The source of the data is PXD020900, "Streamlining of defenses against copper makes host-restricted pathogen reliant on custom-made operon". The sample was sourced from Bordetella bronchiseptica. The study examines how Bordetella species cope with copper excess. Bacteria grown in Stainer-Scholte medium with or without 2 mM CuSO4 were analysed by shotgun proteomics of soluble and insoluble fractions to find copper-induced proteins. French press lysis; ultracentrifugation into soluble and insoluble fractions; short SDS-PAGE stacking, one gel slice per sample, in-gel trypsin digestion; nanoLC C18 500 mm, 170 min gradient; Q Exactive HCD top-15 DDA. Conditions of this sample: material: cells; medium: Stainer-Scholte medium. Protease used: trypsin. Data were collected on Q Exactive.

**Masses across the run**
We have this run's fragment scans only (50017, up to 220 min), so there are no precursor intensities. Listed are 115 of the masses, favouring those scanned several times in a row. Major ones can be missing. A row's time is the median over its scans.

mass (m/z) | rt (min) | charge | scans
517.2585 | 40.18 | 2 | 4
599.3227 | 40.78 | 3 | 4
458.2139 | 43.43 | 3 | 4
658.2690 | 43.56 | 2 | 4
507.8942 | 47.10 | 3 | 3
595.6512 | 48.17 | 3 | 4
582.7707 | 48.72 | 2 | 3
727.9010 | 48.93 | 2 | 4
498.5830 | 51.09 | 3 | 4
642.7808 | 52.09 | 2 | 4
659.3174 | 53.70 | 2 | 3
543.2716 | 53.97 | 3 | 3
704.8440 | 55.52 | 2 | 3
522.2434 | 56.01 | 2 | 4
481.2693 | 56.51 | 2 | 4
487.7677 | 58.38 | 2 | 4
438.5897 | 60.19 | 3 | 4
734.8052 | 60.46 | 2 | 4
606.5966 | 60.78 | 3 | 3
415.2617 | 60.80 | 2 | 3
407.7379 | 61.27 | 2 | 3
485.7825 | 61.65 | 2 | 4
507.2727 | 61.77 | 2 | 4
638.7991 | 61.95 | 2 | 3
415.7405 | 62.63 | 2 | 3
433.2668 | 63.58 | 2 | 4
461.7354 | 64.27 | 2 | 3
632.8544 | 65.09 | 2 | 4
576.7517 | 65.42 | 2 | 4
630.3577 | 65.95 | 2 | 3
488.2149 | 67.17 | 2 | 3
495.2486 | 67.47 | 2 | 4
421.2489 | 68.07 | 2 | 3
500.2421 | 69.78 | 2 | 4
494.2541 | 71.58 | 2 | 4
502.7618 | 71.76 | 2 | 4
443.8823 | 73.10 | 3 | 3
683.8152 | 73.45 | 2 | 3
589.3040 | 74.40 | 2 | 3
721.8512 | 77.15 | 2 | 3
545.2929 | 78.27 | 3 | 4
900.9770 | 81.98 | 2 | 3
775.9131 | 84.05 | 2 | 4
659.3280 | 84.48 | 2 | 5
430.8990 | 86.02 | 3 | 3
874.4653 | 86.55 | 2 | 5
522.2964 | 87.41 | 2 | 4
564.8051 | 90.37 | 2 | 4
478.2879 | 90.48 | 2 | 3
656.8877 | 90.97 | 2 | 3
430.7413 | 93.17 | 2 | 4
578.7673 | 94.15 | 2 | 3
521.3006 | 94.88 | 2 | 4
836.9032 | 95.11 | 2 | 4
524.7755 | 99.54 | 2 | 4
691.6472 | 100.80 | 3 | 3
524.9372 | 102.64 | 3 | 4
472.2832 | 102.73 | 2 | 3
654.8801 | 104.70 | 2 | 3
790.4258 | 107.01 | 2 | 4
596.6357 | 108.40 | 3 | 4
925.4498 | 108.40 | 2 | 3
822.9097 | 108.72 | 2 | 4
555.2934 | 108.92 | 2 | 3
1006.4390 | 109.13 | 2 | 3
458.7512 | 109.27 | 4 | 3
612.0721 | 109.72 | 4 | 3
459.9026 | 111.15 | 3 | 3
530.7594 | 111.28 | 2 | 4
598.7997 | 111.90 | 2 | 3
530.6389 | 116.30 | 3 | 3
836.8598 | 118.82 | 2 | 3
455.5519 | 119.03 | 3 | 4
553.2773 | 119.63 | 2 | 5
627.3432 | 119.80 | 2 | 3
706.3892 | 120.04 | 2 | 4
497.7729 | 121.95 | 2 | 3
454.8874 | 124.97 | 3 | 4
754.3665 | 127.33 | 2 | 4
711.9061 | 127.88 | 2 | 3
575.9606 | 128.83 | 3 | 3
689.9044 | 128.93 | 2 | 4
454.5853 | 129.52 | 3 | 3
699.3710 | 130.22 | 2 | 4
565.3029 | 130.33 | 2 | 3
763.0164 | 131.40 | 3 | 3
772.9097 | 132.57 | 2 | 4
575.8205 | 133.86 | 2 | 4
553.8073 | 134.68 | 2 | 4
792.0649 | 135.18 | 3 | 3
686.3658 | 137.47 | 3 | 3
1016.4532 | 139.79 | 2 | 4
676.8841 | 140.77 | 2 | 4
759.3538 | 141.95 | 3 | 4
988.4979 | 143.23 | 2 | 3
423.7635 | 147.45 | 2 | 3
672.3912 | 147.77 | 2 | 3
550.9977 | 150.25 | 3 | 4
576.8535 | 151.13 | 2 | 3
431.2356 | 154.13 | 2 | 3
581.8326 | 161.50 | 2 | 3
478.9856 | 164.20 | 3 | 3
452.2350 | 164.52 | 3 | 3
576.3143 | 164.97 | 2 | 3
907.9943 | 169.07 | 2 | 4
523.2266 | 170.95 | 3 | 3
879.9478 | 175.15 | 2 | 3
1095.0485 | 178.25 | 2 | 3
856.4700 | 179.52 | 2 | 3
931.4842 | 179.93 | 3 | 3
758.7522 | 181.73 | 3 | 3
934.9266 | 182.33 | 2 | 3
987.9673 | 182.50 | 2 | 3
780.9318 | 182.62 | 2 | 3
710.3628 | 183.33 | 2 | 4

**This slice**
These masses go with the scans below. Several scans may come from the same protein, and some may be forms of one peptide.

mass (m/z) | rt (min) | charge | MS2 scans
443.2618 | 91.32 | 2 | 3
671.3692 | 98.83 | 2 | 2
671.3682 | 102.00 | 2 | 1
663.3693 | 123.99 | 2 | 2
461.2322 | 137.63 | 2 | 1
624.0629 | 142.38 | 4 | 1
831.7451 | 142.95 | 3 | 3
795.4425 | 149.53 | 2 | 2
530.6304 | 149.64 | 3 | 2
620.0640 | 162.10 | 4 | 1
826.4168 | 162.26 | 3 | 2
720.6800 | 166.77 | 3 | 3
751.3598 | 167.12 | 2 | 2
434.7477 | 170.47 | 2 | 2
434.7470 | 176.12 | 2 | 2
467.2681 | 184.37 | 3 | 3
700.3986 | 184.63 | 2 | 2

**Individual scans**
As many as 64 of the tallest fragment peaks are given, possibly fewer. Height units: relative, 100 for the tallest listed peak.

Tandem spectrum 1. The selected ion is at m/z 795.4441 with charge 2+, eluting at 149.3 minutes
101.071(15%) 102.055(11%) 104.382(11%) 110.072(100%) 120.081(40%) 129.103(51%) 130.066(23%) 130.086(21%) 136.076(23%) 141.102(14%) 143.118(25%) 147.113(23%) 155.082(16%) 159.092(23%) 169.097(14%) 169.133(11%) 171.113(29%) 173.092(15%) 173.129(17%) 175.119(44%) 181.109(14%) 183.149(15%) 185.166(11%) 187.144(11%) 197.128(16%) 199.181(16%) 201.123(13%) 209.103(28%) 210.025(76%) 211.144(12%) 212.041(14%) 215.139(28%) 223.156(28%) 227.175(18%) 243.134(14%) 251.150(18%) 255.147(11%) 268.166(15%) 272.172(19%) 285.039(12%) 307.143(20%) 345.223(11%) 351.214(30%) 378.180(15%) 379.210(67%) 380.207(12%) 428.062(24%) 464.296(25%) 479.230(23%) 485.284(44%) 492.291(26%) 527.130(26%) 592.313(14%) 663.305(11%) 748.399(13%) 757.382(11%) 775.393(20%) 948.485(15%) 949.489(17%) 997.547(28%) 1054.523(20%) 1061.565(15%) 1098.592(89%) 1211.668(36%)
Peak identities: 175.119 y1 | 272.172 y2 | 485.284 y4 | 997.547 y10 | 1098.592 y11 | 1211.668 y12 | 171.113 b2 | 379.210 b4 | 492.291 b5 | 255.147 y2-NH3 | 143.118 a2 | 351.214 a4 | 464.296 a5 | 110.072 imm(H)
Plausible peptides:
1) GLAHITGGGLLDNVPR: 90%
From: Phosphoribosylformylglycinamidine cyclo-ligase (purM, Q7WG60)

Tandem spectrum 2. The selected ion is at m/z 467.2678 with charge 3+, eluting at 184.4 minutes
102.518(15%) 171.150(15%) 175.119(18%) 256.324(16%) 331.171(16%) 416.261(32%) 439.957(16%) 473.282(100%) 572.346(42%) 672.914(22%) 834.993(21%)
Peak identities: 175.119 y1 | 416.261 y4 | 473.282 y5 | 572.346 y6
Plausible peptides:
1) LSVDTAAAVVGGIAR: 90%
From: Phosphoribosylformylglycinamidine cyclo-ligase (purM, Q7WG60)

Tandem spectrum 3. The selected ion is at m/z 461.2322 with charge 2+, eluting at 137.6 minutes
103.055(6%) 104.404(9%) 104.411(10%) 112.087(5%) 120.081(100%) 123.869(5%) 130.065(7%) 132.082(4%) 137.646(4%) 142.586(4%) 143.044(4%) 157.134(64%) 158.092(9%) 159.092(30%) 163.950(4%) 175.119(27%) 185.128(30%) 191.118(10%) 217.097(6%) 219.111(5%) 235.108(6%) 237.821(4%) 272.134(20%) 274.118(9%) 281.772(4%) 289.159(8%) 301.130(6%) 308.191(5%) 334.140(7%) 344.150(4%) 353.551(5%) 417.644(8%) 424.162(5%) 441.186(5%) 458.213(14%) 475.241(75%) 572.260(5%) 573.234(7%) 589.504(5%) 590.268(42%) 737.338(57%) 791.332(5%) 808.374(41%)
Peak identities: 175.119 y1 | 289.159 y2 | 475.241 y3 | 590.268 y4 | 737.338 y5 | 808.374 y6 | 185.128 b2 | 158.092 y1-NH3 | 272.134 y2-NH3 | 458.213 y3-NH3 | 572.260 y4-H2O | 157.134 a2 | 191.118 internal AF-CO | 219.111 internal AF | 301.130 internal WN | 334.140 internal AFD | 112.087 imm(R-NH3) | 120.081 imm(F) | 159.092 imm(W)
Plausible peptides:
1) LAFDWNR: 99%
From: Phosphoribosylformylglycinamidine cyclo-ligase (purM, Q7WG60)

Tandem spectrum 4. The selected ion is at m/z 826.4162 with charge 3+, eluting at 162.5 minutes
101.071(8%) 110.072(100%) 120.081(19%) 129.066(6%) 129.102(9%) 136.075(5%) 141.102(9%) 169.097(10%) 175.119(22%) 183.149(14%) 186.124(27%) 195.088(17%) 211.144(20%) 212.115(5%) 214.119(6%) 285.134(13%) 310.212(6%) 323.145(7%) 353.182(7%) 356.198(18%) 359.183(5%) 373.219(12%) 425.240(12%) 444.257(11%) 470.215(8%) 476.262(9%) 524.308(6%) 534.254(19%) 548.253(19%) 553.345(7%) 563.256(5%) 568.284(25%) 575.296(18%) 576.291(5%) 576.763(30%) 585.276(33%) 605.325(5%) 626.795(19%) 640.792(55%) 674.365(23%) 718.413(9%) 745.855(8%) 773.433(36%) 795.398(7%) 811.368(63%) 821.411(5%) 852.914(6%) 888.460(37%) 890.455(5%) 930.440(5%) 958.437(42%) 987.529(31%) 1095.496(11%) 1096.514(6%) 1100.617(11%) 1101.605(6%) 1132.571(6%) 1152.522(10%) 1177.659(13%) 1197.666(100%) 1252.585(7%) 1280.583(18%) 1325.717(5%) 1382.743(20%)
Peak identities: 175.119 y1 | 373.219 y3 | 444.257 y4 | 575.296 y5 | 674.365 y6 | 773.433 y7 | 888.460 y8 | 987.529 y9 | 1100.617 y10 | 1197.666 y11 | 1325.717 y12 | 1382.743 y13 | 129.066 b2 | 568.284 b6 | 811.368 b8 | 958.437 b9 | 1095.496 b10 | 548.253 b10++ | 1152.522 b11 | 576.763 b11++ | 1280.583 b12 | 640.792 b12++ | 745.855 b14++ | 795.398 b15++ | 852.914 b16++ | 214.119 y4-NH3++ | 101.071 a2 | 930.440 a9 | 1252.585 a12 | 141.102 internal AP-CO | 169.097 internal AP | 183.149 internal PL-CO | 195.088 internal HG | 211.144 internal PL | 285.134 internal FH | 310.212 internal PLV | 323.145 internal HGQ | 425.240 internal PLVD | 470.215 internal FHGQ | 524.308 internal PLVDV | 110.072 imm(H) | 120.081 imm(F)
Plausible peptides:
1) AGARPDQDFHGQPLVDVVMAPTR: 99%
From: Phosphoribosylformylglycinamidine cyclo-ligase (purM, Q7WG60)

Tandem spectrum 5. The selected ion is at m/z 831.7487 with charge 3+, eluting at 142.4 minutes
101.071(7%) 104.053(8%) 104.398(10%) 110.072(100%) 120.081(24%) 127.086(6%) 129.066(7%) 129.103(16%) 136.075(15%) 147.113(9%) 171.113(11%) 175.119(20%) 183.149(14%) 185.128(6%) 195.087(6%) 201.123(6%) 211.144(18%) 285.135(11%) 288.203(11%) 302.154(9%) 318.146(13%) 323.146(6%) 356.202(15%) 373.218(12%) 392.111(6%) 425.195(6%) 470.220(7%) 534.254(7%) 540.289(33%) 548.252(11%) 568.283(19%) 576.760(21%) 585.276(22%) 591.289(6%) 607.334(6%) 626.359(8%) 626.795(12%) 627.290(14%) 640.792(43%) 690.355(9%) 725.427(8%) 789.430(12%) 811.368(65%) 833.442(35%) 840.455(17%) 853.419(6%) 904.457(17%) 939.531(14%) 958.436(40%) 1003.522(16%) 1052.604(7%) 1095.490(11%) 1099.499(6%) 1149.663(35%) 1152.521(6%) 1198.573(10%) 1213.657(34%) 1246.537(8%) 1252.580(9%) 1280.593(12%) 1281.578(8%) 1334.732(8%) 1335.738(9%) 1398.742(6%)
Against scan 4, this peptide measures about 16.00 Da heavier. Recurring here: scan 4's b10, b10++, b11, b11++, b12, b12++, y1 and y3. Shifted by that mass: scan 4's y5 to 591.289, y6 to 690.355, y7 to 789.430, y8 to 904.457, y9 to 1003.522.
Peak identities: 175.119 y1 | 373.218 y3 | 591.289 y5 | 690.355 y6 | 789.430 y7 | 904.457 y8 | 1003.522 y9 | 1213.657 y11 | 607.334 y11++ | 1398.742 y13 | 129.066 b2 | 356.202 b4 | 568.283 b6 | 811.368 b8 | 958.436 b9 | 1095.490 b10 | 548.252 b10++ | 1152.521 b11 | 576.760 b11++ | 1280.593 b12 | 640.792 b12++ | 626.359 y6-CH4SO | 725.427 y7-CH4SO | 840.455 y8-CH4SO | 939.531 y9-CH4SO | 1052.604 y10-CH4SO | 1149.663 y11-CH4SO | 1334.732 y13-CH4SO | 101.071 a2 | 540.289 a6 | 1252.580 a12 | 183.149 internal PL-CO | 195.087 internal HG | 211.144 internal PL | 285.135 internal FH | 318.146 internal VM(+15.99)A | 323.146 internal HGQ | 104.053 imm(M) | 110.072 imm(H) | 120.081 imm(F) | 1335.738 y13-CH4SO isotope
Plausible peptides:
1) AGARPDQDFHGQPLVDVVM(+15.99)APTR: 99%
From: Phosphoribosylformylglycinamidine cyclo-ligase (purM, Q7WG60)

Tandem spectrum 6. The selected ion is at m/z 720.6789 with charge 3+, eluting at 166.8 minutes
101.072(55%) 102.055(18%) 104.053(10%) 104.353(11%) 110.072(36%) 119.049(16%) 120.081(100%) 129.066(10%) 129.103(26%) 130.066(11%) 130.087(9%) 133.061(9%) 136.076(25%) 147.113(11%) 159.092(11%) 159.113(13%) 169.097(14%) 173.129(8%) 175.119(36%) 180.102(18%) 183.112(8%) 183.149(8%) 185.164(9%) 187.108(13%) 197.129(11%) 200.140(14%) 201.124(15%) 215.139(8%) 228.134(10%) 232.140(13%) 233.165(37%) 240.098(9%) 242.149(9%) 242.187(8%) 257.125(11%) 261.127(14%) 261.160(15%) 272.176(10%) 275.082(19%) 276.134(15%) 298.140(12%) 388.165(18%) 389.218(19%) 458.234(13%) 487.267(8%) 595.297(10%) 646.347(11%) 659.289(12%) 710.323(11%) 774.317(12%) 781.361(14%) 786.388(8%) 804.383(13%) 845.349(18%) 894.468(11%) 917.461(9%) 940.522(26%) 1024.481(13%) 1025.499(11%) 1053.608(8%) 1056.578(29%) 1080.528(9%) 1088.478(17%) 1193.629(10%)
Peak identities: 175.119 y1 | 659.289 y5 | 774.317 y6 | 845.349 y7 | 1088.478 y10 | 261.160 b2 | 389.218 b3 | 595.297 y5-CH4SO | 710.323 y6-CH4SO | 781.361 y7-CH4SO | 1024.481 y10-CH4SO | 233.165 a2 | 101.072 imm(Q) | 102.055 imm(E) | 104.053 imm(M) | 110.072 imm(H) | 120.081 imm(F) | 159.092 imm(W)
Plausible peptides:
1) LFQWLQQQGSVADAEM(+15.99)HR: 90%
From: Phosphoribosylformylglycinamidine cyclo-ligase (purM, Q7WG60)

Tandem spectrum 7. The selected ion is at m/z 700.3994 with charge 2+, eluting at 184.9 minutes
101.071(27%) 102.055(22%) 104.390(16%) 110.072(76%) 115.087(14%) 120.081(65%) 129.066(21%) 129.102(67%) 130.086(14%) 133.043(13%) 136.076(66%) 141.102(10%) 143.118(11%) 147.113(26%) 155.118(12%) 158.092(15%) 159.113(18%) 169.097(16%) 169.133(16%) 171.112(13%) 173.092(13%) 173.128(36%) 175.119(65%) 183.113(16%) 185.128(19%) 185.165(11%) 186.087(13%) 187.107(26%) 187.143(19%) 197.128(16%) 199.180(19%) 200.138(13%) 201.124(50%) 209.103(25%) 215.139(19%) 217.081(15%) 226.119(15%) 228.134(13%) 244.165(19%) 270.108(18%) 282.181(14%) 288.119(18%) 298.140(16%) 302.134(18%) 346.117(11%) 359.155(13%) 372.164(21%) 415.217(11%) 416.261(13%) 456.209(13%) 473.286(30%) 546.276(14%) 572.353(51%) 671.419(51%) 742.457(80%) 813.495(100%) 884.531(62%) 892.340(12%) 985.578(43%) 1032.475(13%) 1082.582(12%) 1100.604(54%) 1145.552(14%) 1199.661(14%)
Same neutral mass as scan 2, in a different charge state. The peaks in common include that scan's y1, y4, y5 and y6.
Peak identities: 175.119 y1 | 416.261 y4 | 473.286 y5 | 572.353 y6 | 671.419 y7 | 742.457 y8 | 813.495 y9 | 884.531 y10 | 985.578 y11 | 1100.604 y12 | 201.124 b2 | 415.217 b4 | 158.092 y1-NH3 | 183.113 b2-H2O | 282.181 b3-H2O | 173.128 a2 | 143.118 internal AV-CO | 159.113 internal SV-CO | 169.097 internal SV-H2O | 171.112 internal AV | 173.092 internal TA | 185.128 internal IA | 187.107 internal SV | 217.081 internal DT | 228.134 internal GGI | 270.108 internal DTA-H2O | 288.119 internal DTA | 302.134 internal SVD | 359.155 internal DTAA
Plausible peptides:
1) LSVDTAAAVVGGIAR: 99%
From: Phosphoribosylformylglycinamidine cyclo-ligase (purM, Q7WG60)

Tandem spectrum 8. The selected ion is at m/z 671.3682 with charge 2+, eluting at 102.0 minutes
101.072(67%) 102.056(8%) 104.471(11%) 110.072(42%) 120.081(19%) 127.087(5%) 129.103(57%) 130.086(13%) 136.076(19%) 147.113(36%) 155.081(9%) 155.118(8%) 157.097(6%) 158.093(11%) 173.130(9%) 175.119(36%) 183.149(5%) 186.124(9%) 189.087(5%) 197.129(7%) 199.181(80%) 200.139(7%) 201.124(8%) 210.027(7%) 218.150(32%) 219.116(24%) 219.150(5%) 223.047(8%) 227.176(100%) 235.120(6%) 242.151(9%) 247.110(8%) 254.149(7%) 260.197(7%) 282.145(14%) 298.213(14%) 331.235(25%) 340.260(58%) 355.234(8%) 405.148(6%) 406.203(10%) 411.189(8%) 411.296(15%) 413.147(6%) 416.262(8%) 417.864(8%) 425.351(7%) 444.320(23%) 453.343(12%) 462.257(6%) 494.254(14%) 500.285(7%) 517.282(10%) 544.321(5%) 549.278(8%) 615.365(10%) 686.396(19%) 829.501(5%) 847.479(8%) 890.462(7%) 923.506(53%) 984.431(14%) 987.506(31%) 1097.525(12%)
Peak identities: 175.119 y1 | 416.262 y3 | 544.321 y4 | 615.365 y5 | 686.396 y6 | 987.506 y9 | 494.254 y9++ | 227.176 b2 | 355.234 b3 | 158.093 y1-NH3 | 923.506 y9-CH4SO | 462.257 y9-CH4SO++ | 199.181 a2 | 101.072 imm(Q)
Plausible peptides:
1) ILQPGM(+15.99)AAQLQR: 99%
From: Phosphoribosylformylglycinamidine cyclo-ligase (purM, Q7WG60)

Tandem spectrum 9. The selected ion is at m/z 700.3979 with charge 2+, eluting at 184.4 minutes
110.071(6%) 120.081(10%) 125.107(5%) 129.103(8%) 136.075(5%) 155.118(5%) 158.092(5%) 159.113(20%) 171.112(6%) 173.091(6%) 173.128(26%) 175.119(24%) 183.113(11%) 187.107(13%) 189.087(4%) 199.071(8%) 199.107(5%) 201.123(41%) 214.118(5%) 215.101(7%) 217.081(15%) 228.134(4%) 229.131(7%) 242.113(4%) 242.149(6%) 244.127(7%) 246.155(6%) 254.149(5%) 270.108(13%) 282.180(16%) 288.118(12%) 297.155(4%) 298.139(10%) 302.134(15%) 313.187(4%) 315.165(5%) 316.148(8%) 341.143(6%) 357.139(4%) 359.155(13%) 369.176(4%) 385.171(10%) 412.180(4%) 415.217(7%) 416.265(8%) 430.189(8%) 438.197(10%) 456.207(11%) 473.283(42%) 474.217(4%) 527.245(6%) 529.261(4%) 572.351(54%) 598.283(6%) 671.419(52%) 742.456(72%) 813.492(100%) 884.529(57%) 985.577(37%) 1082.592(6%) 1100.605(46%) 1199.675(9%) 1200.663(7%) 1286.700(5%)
The same neutral mass as scan 2, at another charge and at about the same time. The peaks in common include scan 2's y1, y4, y5 and y6.
Peak identities: 175.119 y1 | 246.155 y2 | 416.265 y4 | 473.283 y5 | 572.351 y6 | 671.419 y7 | 742.456 y8 | 813.492 y9 | 884.529 y10 | 985.577 y11 | 1100.605 y12 | 1199.675 y13 | 1286.700 y14 | 201.123 b2 | 415.217 b4 | 158.092 y1-NH3 | 229.131 y2-NH3 | 1082.592 y12-H2O | 183.113 b2-H2O | 282.180 b3-H2O | 173.128 a2 | 159.113 internal SV-CO | 171.112 internal AV | 173.091 internal TA | 187.107 internal SV | 189.087 internal DT-CO | 199.071 internal DT-H2O | 214.118 internal AAA | 215.101 internal VD | 217.081 internal DT | 228.134 internal GGI | 242.149 internal AAV | 244.127 internal TAA | 270.108 internal DTA-H2O | 288.118 internal DTA | 298.139 internal VDT-H2O | 302.134 internal SVD | 313.187 internal AAAV | 315.165 internal TAAA | 316.148 internal VDT | 359.155 internal DTAA
Plausible peptides:
1) LSVDTAAAVVGGIAR: 99%
From: Phosphoribosylformylglycinamidine cyclo-ligase (purM, Q7WG60)

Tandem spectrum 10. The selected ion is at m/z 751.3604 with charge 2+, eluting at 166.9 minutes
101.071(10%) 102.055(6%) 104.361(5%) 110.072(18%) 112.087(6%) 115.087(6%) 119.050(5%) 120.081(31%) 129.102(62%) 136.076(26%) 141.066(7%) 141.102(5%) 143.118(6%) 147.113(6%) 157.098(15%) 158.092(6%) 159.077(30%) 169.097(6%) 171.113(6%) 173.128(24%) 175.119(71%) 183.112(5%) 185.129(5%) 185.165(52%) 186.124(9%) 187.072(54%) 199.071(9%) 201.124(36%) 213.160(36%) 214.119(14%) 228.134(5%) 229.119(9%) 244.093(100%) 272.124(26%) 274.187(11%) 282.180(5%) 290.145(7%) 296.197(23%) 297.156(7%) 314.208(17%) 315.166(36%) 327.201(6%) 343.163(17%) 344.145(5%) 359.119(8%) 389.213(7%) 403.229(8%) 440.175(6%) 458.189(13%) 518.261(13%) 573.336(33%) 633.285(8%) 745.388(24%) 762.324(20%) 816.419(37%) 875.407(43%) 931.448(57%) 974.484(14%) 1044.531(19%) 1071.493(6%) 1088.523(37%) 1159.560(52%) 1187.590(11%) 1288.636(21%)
Peak identities: 175.119 y1 | 290.145 y2 | 389.213 y3 | 573.336 y5 | 745.388 y7 | 816.419 y8 | 931.448 y9 | 1044.531 y10 | 1159.560 y11 | 187.072 b2 | 244.093 b3 | 343.163 b4 | 458.189 b5 | 158.092 y1-NH3 | 440.175 b5-H2O | 159.077 a2 | 315.166 a4 | 129.102 internal GV-CO | 157.098 internal GV | 185.129 internal AL | 201.124 internal DI-CO | 228.134 internal AGV | 229.119 internal DI | 272.124 internal GVD | 344.145 internal DID | 359.119 internal DAGD | 112.087 imm(R-NH3)
Plausible peptides:
1) DAGVDIDAGDALVDR: 99%
From: Phosphoribosylformylglycinamidine cyclo-ligase (purM, Q7WG60)
Another precursor seems to contribute: LVTVNVLEDDEVR/2 at m/z 750.90, with 213.160 b2 | 274.187 y2 | 314.208 b3 | 403.229 y3 | 518.261 y4 | 633.285 y5 | 762.324 y6 | 875.407 y7 | 974.484 y8 | 1088.523 y9 | 1187.590 y10 | 1288.636 y11

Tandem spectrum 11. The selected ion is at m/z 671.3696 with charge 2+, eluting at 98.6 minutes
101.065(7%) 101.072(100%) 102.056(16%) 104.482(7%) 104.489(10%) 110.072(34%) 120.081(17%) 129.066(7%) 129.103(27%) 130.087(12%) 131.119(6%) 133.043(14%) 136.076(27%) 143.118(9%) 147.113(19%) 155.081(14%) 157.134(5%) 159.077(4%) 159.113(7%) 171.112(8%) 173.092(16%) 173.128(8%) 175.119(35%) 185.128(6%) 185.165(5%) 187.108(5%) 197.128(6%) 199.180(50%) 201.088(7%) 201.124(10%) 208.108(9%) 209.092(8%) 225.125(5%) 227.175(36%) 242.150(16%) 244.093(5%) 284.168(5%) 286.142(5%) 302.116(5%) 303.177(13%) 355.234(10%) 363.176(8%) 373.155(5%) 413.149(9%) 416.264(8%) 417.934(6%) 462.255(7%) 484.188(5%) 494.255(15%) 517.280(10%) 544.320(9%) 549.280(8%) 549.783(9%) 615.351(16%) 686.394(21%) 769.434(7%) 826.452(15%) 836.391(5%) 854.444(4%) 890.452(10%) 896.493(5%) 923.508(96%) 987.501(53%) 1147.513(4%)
Same precursor as scan 8, but 3 min earlier. Recurring here: that scan's b3, y1, y3, y4, y5, y6, y9 and y9++.
Peak identities: 175.119 y1 | 303.177 y2 | 416.264 y3 | 544.320 y4 | 615.351 y5 | 686.394 y6 | 890.452 y8 | 987.501 y9 | 494.255 y9++ | 227.175 b2 | 355.234 b3 | 769.434 y7-CH4SO | 826.452 y8-CH4SO | 923.508 y9-CH4SO | 462.255 y9-CH4SO++ | 199.180 a2 | 302.116 internal PGM(+15.99) | 373.155 internal PGM(+15.99)A | 101.072 imm(Q)
Plausible peptides:
1) ILQPGM(+15.99)AAQLQR: 99%
From: Phosphoribosylformylglycinamidine cyclo-ligase (purM, Q7WG60)

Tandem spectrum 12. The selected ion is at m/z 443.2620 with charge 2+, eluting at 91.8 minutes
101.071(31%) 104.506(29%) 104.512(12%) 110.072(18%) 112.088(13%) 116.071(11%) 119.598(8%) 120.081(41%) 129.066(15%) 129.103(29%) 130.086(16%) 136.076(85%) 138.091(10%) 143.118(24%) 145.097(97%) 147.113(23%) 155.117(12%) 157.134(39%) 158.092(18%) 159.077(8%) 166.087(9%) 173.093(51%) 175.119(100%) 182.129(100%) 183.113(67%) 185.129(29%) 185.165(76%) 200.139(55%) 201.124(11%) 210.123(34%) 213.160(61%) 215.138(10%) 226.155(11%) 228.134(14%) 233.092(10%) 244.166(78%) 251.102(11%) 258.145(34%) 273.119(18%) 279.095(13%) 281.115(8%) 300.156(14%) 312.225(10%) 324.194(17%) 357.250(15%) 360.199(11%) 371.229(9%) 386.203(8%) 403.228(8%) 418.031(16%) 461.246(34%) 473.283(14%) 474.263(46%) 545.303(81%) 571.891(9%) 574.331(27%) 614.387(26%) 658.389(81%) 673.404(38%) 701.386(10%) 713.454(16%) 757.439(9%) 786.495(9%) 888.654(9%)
Peak identities: 175.119 y1 | 403.228 y3 | 474.263 y4 | 545.303 y5 | 658.389 y6 | 228.134 b2 | 158.092 y1-NH3 | 273.119 y2-NH3 | 386.203 y3-NH3 | 210.123 b2-H2O | 324.194 b3-NH3 | 101.071 a1 | 200.139 a2 | 300.156 internal ALD | 112.088 imm(R-NH3)
Plausible peptides:
1) QVLAALDR: 99%
From: Phosphoribosylformylglycinamidine cyclo-ligase (purM, Q7WG60)
Another precursor seems to contribute: VLVLTGAGR/2 at m/z 443.28, with 213.160 b2 | 312.225 b3 | 360.199 y4 | 461.246 y5 | 574.331 y6

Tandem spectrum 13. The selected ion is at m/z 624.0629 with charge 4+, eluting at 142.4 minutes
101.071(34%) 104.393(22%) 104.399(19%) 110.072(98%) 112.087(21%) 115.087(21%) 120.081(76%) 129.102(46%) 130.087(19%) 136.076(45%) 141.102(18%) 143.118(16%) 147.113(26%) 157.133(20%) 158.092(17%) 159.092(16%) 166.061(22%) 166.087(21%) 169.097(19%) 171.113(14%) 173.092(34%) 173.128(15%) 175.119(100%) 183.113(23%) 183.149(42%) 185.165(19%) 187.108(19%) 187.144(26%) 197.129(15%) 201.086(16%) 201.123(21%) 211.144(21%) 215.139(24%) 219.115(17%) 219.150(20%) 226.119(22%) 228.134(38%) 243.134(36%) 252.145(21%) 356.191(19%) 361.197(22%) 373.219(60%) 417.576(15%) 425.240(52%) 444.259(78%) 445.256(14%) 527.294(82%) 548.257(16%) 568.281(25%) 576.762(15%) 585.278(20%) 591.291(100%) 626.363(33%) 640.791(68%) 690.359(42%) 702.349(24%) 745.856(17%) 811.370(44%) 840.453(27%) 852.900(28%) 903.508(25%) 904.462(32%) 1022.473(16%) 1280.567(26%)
Same neutral mass as scan 5, in a different charge state and at about the same time. Shared peaks include that scan's b11++, b12, b12++, y1, y3, y5, y6 and y8.
Peak identities: 175.119 y1 | 373.219 y3 | 444.259 y4 | 591.291 y5 | 690.359 y6 | 904.462 y8 | 568.281 b6 | 811.370 b8 | 548.257 b10++ | 576.762 b11++ | 1280.567 b12 | 640.791 b12++ | 745.856 b14++ | 852.900 b16++ | 158.092 y1-NH3 | 356.191 y3-NH3 | 527.294 y5-CH4SO | 626.363 y6-CH4SO | 840.453 y8-CH4SO | 101.071 a2 | 141.102 internal AP-CO | 169.097 internal AP | 183.149 internal PL-CO | 211.144 internal PL | 226.119 internal QP | 425.240 internal PLVD | 110.072 imm(H) | 112.087 imm(R-NH3) | 120.081 imm(F)
Plausible peptides:
1) AGARPDQDFHGQPLVDVVM(+15.99)APTR: 99%
From: Phosphoribosylformylglycinamidine cyclo-ligase (purM, Q7WG60)

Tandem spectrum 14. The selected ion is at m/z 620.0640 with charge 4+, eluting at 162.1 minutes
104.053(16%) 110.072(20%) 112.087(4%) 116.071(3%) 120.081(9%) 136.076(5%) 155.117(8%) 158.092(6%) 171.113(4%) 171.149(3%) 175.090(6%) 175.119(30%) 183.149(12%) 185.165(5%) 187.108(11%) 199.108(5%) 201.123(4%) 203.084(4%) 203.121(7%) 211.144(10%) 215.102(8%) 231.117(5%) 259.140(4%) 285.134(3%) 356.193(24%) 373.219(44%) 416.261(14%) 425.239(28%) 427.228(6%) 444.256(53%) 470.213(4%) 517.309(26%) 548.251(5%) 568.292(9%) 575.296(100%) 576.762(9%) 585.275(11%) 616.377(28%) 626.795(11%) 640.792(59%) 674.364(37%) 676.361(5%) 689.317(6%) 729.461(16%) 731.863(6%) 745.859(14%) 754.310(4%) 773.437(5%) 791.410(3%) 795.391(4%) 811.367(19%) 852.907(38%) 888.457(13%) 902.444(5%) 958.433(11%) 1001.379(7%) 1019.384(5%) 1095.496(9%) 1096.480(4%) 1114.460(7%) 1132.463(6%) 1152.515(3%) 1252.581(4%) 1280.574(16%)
The same neutral mass as scan 4, in a different charge state and at about the same time. Recurring here: that scan's b16++, y1, y3, y4, y5, y6, y7 and y8.
Peak identities: 175.119 y1 | 373.219 y3 | 444.256 y4 | 575.296 y5 | 674.364 y6 | 773.437 y7 | 888.457 y8 | 811.367 b8 | 958.433 b9 | 1095.496 b10 | 548.251 b10++ | 1152.515 b11 | 576.762 b11++ | 1280.574 b12 | 640.792 b12++ | 689.317 b13++ | 745.859 b14++ | 795.391 b15++ | 852.907 b16++ | 902.444 b17++ | 158.092 y1-NH3 | 259.140 y2-NH3 | 356.193 y3-NH3 | 427.228 y4-NH3 | 1252.581 a12 | 171.113 internal PT-CO | 175.090 internal MA-CO | 183.149 internal PL-CO | 187.108 internal VD-CO | 199.108 internal PT | 203.084 internal MA | 203.121 internal VM-CO | 211.144 internal PL | 215.102 internal VD | 231.117 internal VM | 285.134 internal FH | 425.239 internal PLVD | 470.213 internal FHGQ | 104.053 imm(M) | 110.072 imm(H) | 112.087 imm(R-NH3) | 120.081 imm(F)
Plausible peptides:
1) AGARPDQDFHGQPLVDVVMAPTR: 99%
From: Phosphoribosylformylglycinamidine cyclo-ligase (purM, Q7WG60)
Another precursor seems to contribute: ETAEHFGC(+57.02)SLIVTGIAR/3 at m/z 620.98, with 416.261 y4 | 517.309 y5 | 616.377 y6 | 729.461 y7 | 1019.384 b9

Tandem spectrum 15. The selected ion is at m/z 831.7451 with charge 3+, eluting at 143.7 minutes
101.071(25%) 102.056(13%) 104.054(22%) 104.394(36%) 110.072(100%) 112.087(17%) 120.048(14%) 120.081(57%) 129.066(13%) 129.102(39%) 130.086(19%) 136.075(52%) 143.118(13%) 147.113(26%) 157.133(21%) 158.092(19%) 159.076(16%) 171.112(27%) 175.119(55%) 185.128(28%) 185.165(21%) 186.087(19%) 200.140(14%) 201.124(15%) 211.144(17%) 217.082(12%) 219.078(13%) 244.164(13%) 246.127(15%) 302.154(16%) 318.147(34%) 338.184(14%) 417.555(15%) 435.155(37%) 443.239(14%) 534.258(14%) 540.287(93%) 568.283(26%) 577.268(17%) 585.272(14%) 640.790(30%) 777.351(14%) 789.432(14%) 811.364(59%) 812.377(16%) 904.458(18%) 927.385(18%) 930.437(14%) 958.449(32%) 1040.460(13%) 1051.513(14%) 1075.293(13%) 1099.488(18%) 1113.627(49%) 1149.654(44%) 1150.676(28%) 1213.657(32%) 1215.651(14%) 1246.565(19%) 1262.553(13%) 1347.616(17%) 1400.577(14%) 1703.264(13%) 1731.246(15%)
Same neutral mass as scan 13, in a different charge state. The peaks in common include that scan's b6, b8, b12++, y1 and y8.
Peak identities: 175.119 y1 | 789.432 y7 | 904.458 y8 | 1213.657 y11 | 129.066 b2 | 568.283 b6 | 811.364 b8 | 958.449 b9 | 640.790 b12++ | 158.092 y1-NH3 | 1149.654 y11-CH4SO | 1262.553 b12-H2O | 101.071 a2 | 930.437 a9 | 104.054 imm(M) | 110.072 imm(H) | 112.087 imm(R-NH3) | 120.081 imm(F)
Plausible peptides:
1) AGARPDQDFHGQPLVDVVM(+15.99)APTR: 90%
From: Phosphoribosylformylglycinamidine cyclo-ligase (purM, Q7WG60)
Another precursor seems to contribute: VAM(+15.99)VFGQMNEPPGNR/2 at m/z 831.89, with 171.112 b2 | 318.147 b3 | 443.239 y4 | 540.287 y5 | 1099.488 y10 | 1246.565 y11

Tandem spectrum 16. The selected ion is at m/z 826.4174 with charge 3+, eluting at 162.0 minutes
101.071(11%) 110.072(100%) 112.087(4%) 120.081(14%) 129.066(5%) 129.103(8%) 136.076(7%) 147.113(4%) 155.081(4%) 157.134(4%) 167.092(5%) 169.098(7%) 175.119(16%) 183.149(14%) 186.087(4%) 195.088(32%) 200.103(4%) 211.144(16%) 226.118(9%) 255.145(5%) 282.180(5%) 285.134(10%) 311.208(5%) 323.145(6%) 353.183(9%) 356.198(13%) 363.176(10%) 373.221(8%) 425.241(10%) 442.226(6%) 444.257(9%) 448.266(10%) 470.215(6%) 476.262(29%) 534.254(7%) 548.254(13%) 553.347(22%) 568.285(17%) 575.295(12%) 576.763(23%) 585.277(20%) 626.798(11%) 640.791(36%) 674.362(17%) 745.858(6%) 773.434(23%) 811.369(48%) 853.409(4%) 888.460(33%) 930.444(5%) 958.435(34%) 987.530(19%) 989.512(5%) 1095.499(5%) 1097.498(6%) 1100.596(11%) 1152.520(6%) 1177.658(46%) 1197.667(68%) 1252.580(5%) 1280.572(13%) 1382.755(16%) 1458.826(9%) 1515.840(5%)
Same neutral mass as scan 14, in a different charge state and at about the same time. Recurring here: scan 14's b14++, y1, y3, y4, y5, y6, y7 and y8.
Peak identities: 175.119 y1 | 373.221 y3 | 444.257 y4 | 575.295 y5 | 674.362 y6 | 773.434 y7 | 888.460 y8 | 987.530 y9 | 1197.667 y11 | 1382.755 y13 | 129.066 b2 | 200.103 b3 | 568.285 b6 | 811.369 b8 | 958.435 b9 | 1095.499 b10 | 548.254 b10++ | 1152.520 b11 | 576.763 b11++ | 1280.572 b12 | 640.791 b12++ | 745.858 b14++ | 101.071 a2 | 930.444 a9 | 1252.580 a12 | 167.092 internal HG-CO | 169.098 internal AP | 183.149 internal PL-CO | 186.087 internal GQ | 195.088 internal HG | 211.144 internal PL | 226.118 internal QP | 285.134 internal FH | 323.145 internal HGQ | 425.241 internal PLVD | 470.215 internal FHGQ | 110.072 imm(H) | 112.087 imm(R-NH3) | 120.081 imm(F)
Plausible peptides:
1) AGARPDQDFHGQPLVDVVMAPTR: 99%
From: Phosphoribosylformylglycinamidine cyclo-ligase (purM, Q7WG60)

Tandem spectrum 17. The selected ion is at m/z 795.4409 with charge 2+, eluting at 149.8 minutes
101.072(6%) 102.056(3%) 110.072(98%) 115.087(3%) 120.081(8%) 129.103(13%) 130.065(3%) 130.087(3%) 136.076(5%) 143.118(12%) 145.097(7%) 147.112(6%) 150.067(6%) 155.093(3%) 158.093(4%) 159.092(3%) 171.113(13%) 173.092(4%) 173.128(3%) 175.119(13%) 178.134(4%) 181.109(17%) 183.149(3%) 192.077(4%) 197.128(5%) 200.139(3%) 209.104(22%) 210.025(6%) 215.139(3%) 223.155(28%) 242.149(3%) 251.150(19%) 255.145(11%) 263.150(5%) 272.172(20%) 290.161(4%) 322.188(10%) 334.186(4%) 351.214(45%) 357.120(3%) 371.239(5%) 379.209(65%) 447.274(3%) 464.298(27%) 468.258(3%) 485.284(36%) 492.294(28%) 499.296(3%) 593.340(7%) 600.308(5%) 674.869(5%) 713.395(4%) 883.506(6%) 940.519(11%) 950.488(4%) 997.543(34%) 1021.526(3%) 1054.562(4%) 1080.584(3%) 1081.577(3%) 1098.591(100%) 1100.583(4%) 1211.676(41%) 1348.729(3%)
Same precursor as scan 1. Recurring here: scan 1's b4, b5, y1, y2, y4, y10, y11 and y12.
Peak identities: 175.119 y1 | 272.172 y2 | 371.239 y3 | 485.284 y4 | 600.308 y5 | 713.395 y6 | 883.506 y8 | 940.519 y9 | 997.543 y10 | 1098.591 y11 | 1211.676 y12 | 1348.729 y13 | 674.869 y13++ | 171.113 b2 | 242.149 b3 | 379.209 b4 | 492.294 b5 | 593.340 b6 | 158.093 y1-NH3 | 255.145 y2-NH3 | 468.258 y4-NH3 | 1080.584 y11-H2O | 143.118 a2 | 351.214 a4 | 464.298 a5 | 181.109 internal AH-CO | 197.128 internal VP | 209.104 internal AH | 215.139 internal IT | 223.155 internal HI-CO | 251.150 internal HI | 322.188 internal LAH | 110.072 imm(H)
Plausible peptides:
1) GLAHITGGGLLDNVPR: 99%
From: Phosphoribosylformylglycinamidine cyclo-ligase (purM, Q7WG60)

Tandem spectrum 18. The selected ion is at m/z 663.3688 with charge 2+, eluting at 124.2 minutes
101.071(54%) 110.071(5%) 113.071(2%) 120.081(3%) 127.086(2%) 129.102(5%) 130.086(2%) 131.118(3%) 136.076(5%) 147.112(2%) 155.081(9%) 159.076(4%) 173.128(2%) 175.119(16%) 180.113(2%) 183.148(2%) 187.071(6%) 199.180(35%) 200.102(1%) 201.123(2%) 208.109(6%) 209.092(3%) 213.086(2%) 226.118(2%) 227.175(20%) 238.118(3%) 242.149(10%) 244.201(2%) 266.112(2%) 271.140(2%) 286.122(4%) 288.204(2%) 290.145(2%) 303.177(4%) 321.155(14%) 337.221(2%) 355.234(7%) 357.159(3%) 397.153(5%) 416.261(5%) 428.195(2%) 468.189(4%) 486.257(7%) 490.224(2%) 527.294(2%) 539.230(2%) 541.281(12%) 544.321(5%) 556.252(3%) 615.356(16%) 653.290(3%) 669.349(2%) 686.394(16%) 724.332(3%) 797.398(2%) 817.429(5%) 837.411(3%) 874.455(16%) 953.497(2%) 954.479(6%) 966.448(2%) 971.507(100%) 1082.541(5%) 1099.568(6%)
Compared with scan 8, this peptide measures about 16.00 Da lighter. Shared peaks include scan 8's b2, b3, y1, y3, y4, y5 and y6. Shifted by that mass, divided by the ion's charge: that scan's y9 to 971.507, y9++ to 486.257.
Peak identities: 175.119 y1 | 303.177 y2 | 416.261 y3 | 544.321 y4 | 615.356 y5 | 686.394 y6 | 817.429 y7 | 874.455 y8 | 971.507 y9 | 486.257 y9++ | 1099.568 y10 | 227.175 b2 | 355.234 b3 | 527.294 y4-NH3 | 954.479 y9-NH3 | 1082.541 y10-NH3 | 337.221 b3-H2O | 199.180 a2 | 127.086 internal PG-CO | 155.081 internal PG | 200.102 internal AQ | 226.118 internal QP | 242.149 internal LQ | 271.140 internal AAQ | 286.122 internal PGM | 357.159 internal PGMA | 428.195 internal PGMAA | 556.252 internal PGMAAQ | 101.071 imm(Q)
Plausible peptides:
1) ILQPGMAAQLQR: 99%
From: Phosphoribosylformylglycinamidine cyclo-ligase (purM, Q7WG60)

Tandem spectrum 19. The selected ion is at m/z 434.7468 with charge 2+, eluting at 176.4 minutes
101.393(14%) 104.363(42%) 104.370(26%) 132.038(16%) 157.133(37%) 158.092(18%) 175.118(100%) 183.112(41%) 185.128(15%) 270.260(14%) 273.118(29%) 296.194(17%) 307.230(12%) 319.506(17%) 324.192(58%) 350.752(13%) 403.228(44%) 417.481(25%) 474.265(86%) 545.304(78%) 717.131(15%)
Compared with scan 12, this peptide measures about 17.03 Da lighter. The peaks in common include that scan's y1, y3, y4 and y5.
Peak identities: 175.118 y1 | 403.228 y3 | 474.265 y4 | 545.304 y5 | 324.192 b3 | 158.092 y1-NH3 | 273.118 y2-NH3 | 183.112 a2 | 296.194 a3 | 157.133 internal LA-CO | 185.128 internal LA
Plausible peptides:
1) (-17.03)-QVLAALDR: 99%
From: Phosphoribosylformylglycinamidine cyclo-ligase (purM, Q7WG60)

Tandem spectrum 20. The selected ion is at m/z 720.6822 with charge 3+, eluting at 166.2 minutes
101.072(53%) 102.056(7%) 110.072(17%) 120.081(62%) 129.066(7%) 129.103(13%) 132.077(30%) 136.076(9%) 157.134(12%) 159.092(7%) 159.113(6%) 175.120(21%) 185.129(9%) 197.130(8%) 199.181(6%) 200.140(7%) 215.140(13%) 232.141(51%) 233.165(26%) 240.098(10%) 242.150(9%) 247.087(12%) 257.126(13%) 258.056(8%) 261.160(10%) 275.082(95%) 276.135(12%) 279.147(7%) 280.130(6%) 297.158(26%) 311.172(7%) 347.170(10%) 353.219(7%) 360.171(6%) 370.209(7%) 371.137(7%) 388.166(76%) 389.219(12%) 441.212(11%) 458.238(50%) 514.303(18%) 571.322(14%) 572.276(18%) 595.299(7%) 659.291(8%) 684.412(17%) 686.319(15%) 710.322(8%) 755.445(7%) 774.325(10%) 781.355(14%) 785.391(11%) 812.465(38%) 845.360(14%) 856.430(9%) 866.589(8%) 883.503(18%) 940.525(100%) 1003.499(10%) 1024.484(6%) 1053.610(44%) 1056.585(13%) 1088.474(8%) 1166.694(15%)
The same precursor as scan 6. The peaks in common include that scan's b2, b3, y1, y5, y6, y7 and y10.
Peak identities: 175.120 y1 | 659.291 y5 | 774.325 y6 | 845.360 y7 | 1088.474 y10 | 261.160 b2 | 389.219 b3 | 595.299 y5-CH4SO | 710.322 y6-CH4SO | 781.355 y7-CH4SO | 1024.484 y10-CH4SO | 233.165 a2 | 101.072 imm(Q) | 102.056 imm(E) | 110.072 imm(H) | 120.081 imm(F) | 159.092 imm(W)
Plausible peptides:
1) LFQWLQQQGSVADAEM(+15.99)HR: 90%
From: Phosphoribosylformylglycinamidine cyclo-ligase (purM, Q7WG60)
Another precursor seems to contribute: NC(+57.02)LIGAGAIIPEGR/2 at m/z 720.88, with 232.141 y2 | 275.082 b2 | 388.166 b3 | 458.238 y4 | 571.322 y5 | 755.445 y7 | 812.465 y8 | 883.503 y9 | 940.525 y10 | 1053.610 y11 | 1166.694 y12

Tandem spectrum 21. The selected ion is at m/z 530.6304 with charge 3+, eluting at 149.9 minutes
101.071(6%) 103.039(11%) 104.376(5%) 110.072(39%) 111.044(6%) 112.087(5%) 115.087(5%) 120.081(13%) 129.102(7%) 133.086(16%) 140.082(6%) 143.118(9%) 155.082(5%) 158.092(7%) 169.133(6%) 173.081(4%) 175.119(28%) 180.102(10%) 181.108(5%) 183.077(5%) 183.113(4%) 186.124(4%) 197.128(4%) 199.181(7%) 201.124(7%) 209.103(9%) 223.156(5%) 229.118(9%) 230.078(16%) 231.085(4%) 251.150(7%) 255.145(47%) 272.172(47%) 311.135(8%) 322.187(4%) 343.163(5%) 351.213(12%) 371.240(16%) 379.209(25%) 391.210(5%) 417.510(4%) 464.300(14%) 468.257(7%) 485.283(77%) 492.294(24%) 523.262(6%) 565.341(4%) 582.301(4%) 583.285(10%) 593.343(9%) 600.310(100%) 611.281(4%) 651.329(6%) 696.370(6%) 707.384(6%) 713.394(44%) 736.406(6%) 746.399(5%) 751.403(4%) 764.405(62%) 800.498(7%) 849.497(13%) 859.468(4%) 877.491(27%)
The same neutral mass as scan 17, at another charge and at about the same time. Recurring here: that scan's b5, b6, y1, y2, y3, y4, y5 and y6.
Peak identities: 175.119 y1 | 272.172 y2 | 371.240 y3 | 186.124 y3++ | 485.283 y4 | 600.310 y5 | 713.394 y6 | 379.209 b4 | 492.294 b5 | 593.343 b6 | 707.384 b8 | 764.405 b9 | 877.491 b10 | 158.092 y1-NH3 | 255.145 y2-NH3 | 468.257 y4-NH3 | 582.301 y5-H2O | 583.285 y5-NH3 | 696.370 y6-NH3 | 746.399 b9-H2O | 143.118 a2 | 351.213 a4 | 464.300 a5 | 736.406 a9 | 849.497 a10 | 169.133 internal VP-CO | 181.108 internal AH-CO | 197.128 internal VP | 201.124 internal LD-CO | 209.103 internal AH | 223.156 internal HI-CO | 229.118 internal LD | 230.078 internal DN | 251.150 internal HI | 322.187 internal LAH | 343.163 internal LDN | 110.072 imm(H) | 112.087 imm(R-NH3)
Plausible peptides:
1) GLAHITGGGLLDNVPR: 99%
From: Phosphoribosylformylglycinamidine cyclo-ligase (purM, Q7WG60)

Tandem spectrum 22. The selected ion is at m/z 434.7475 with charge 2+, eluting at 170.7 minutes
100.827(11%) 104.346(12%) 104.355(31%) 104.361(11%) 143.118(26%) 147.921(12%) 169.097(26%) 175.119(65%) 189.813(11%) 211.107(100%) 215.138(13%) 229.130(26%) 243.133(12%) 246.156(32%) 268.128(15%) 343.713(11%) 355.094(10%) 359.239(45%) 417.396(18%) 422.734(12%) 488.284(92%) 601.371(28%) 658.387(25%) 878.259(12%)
Relative to scan 12, the neutral mass is about 17.03 Da lighter. Shared peaks include that scan's y1 and y6. Moved by the same mass: scan 12's b2 to 211.107.
Peak identities: 175.119 y1 | 658.387 y6 | 211.107 b2
Plausible peptides:
1) (-17.03)-QVLAALDR: 90%
From: Phosphoribosylformylglycinamidine cyclo-ligase (purM, Q7WG60)

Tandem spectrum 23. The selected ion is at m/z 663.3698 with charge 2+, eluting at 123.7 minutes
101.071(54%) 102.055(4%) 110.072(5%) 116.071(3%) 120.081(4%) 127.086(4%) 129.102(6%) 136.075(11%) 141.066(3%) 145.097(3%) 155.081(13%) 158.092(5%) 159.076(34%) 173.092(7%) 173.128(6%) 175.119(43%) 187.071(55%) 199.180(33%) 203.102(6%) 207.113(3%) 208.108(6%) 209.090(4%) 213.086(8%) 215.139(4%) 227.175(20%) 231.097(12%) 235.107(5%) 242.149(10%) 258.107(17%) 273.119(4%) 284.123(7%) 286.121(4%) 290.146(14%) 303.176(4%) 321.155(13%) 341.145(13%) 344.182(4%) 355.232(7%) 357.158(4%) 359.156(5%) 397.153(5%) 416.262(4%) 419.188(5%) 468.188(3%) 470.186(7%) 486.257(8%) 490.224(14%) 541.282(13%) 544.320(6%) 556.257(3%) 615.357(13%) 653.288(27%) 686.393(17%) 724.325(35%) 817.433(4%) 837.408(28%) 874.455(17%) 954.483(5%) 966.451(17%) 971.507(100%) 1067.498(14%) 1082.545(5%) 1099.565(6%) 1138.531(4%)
The same precursor as scan 18. The peaks in common include scan 18's y4, y5, y6, y7, y8, y9, y9++ and y10.
Peak identities: 175.119 y1 | 303.176 y2 | 416.262 y3 | 544.320 y4 | 615.357 y5 | 686.393 y6 | 817.433 y7 | 874.455 y8 | 971.507 y9 | 486.257 y9++ | 1099.565 y10 | 227.175 b2 | 355.232 b3 | 158.092 y1-NH3 | 954.483 y9-NH3 | 1082.545 y10-NH3 | 199.180 a2 | 286.121 internal PGM | 357.158 internal PGMA | 556.257 internal PGMAAQ | 101.071 imm(Q)
Plausible peptides:
1) ILQPGMAAQLQR: 99%
From: Phosphoribosylformylglycinamidine cyclo-ligase (purM, Q7WG60)
Another precursor seems to contribute: DAATELAYAEDR/2 at m/z 662.80, with 187.071 b2 | 258.107 b3 | 290.146 y2 | 359.156 b4 | 419.188 y3 | 490.224 y4 | 653.288 y5 | 724.325 y6 | 837.408 y7 | 966.451 y8 | 1067.498 y9 | 1138.531 y10

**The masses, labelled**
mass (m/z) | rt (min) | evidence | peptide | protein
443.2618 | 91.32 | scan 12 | QVLAALDR | purM
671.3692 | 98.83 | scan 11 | ILQPGM(+15.99)AAQLQR | purM
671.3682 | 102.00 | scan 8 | ILQPGM(+15.99)AAQLQR | purM
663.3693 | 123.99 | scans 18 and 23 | ILQPGMAAQLQR | purM
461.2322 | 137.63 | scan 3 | LAFDWNR | purM
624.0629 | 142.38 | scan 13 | AGARPDQDFHGQPLVDVVM(+15.99)APTR | purM
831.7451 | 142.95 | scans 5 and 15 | AGARPDQDFHGQPLVDVVM(+15.99)APTR | purM
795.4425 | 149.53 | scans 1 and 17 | GLAHITGGGLLDNVPR | purM
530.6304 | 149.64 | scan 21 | GLAHITGGGLLDNVPR | purM
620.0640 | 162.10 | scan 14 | AGARPDQDFHGQPLVDVVMAPTR | purM
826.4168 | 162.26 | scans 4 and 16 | AGARPDQDFHGQPLVDVVMAPTR | purM
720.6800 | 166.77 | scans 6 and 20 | LFQWLQQQGSVADAEM(+15.99)HR | purM
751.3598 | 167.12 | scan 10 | DAGVDIDAGDALVDR | purM
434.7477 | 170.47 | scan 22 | (-17.03)-QVLAALDR | purM
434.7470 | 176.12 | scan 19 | (-17.03)-QVLAALDR | purM
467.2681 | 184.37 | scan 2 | LSVDTAAAVVGGIAR | purM
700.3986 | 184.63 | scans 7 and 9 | LSVDTAAAVVGGIAR | purM

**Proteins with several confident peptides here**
- Scans 1, 2, 3, 4, 5, 6, 7, 8, 9, 10, 11, 12, 13, 14, 15, 16, 17, 18, 19, 20, 21, 22 and 23: 8 peptides of Phosphoribosylformylglycinamidine cyclo-ligase (purM, Q7WG60). These scans cover residues 13-27, 75-81, 116-130, 206-228, 233-240, 247-274 and 282-299 of its 349 residues.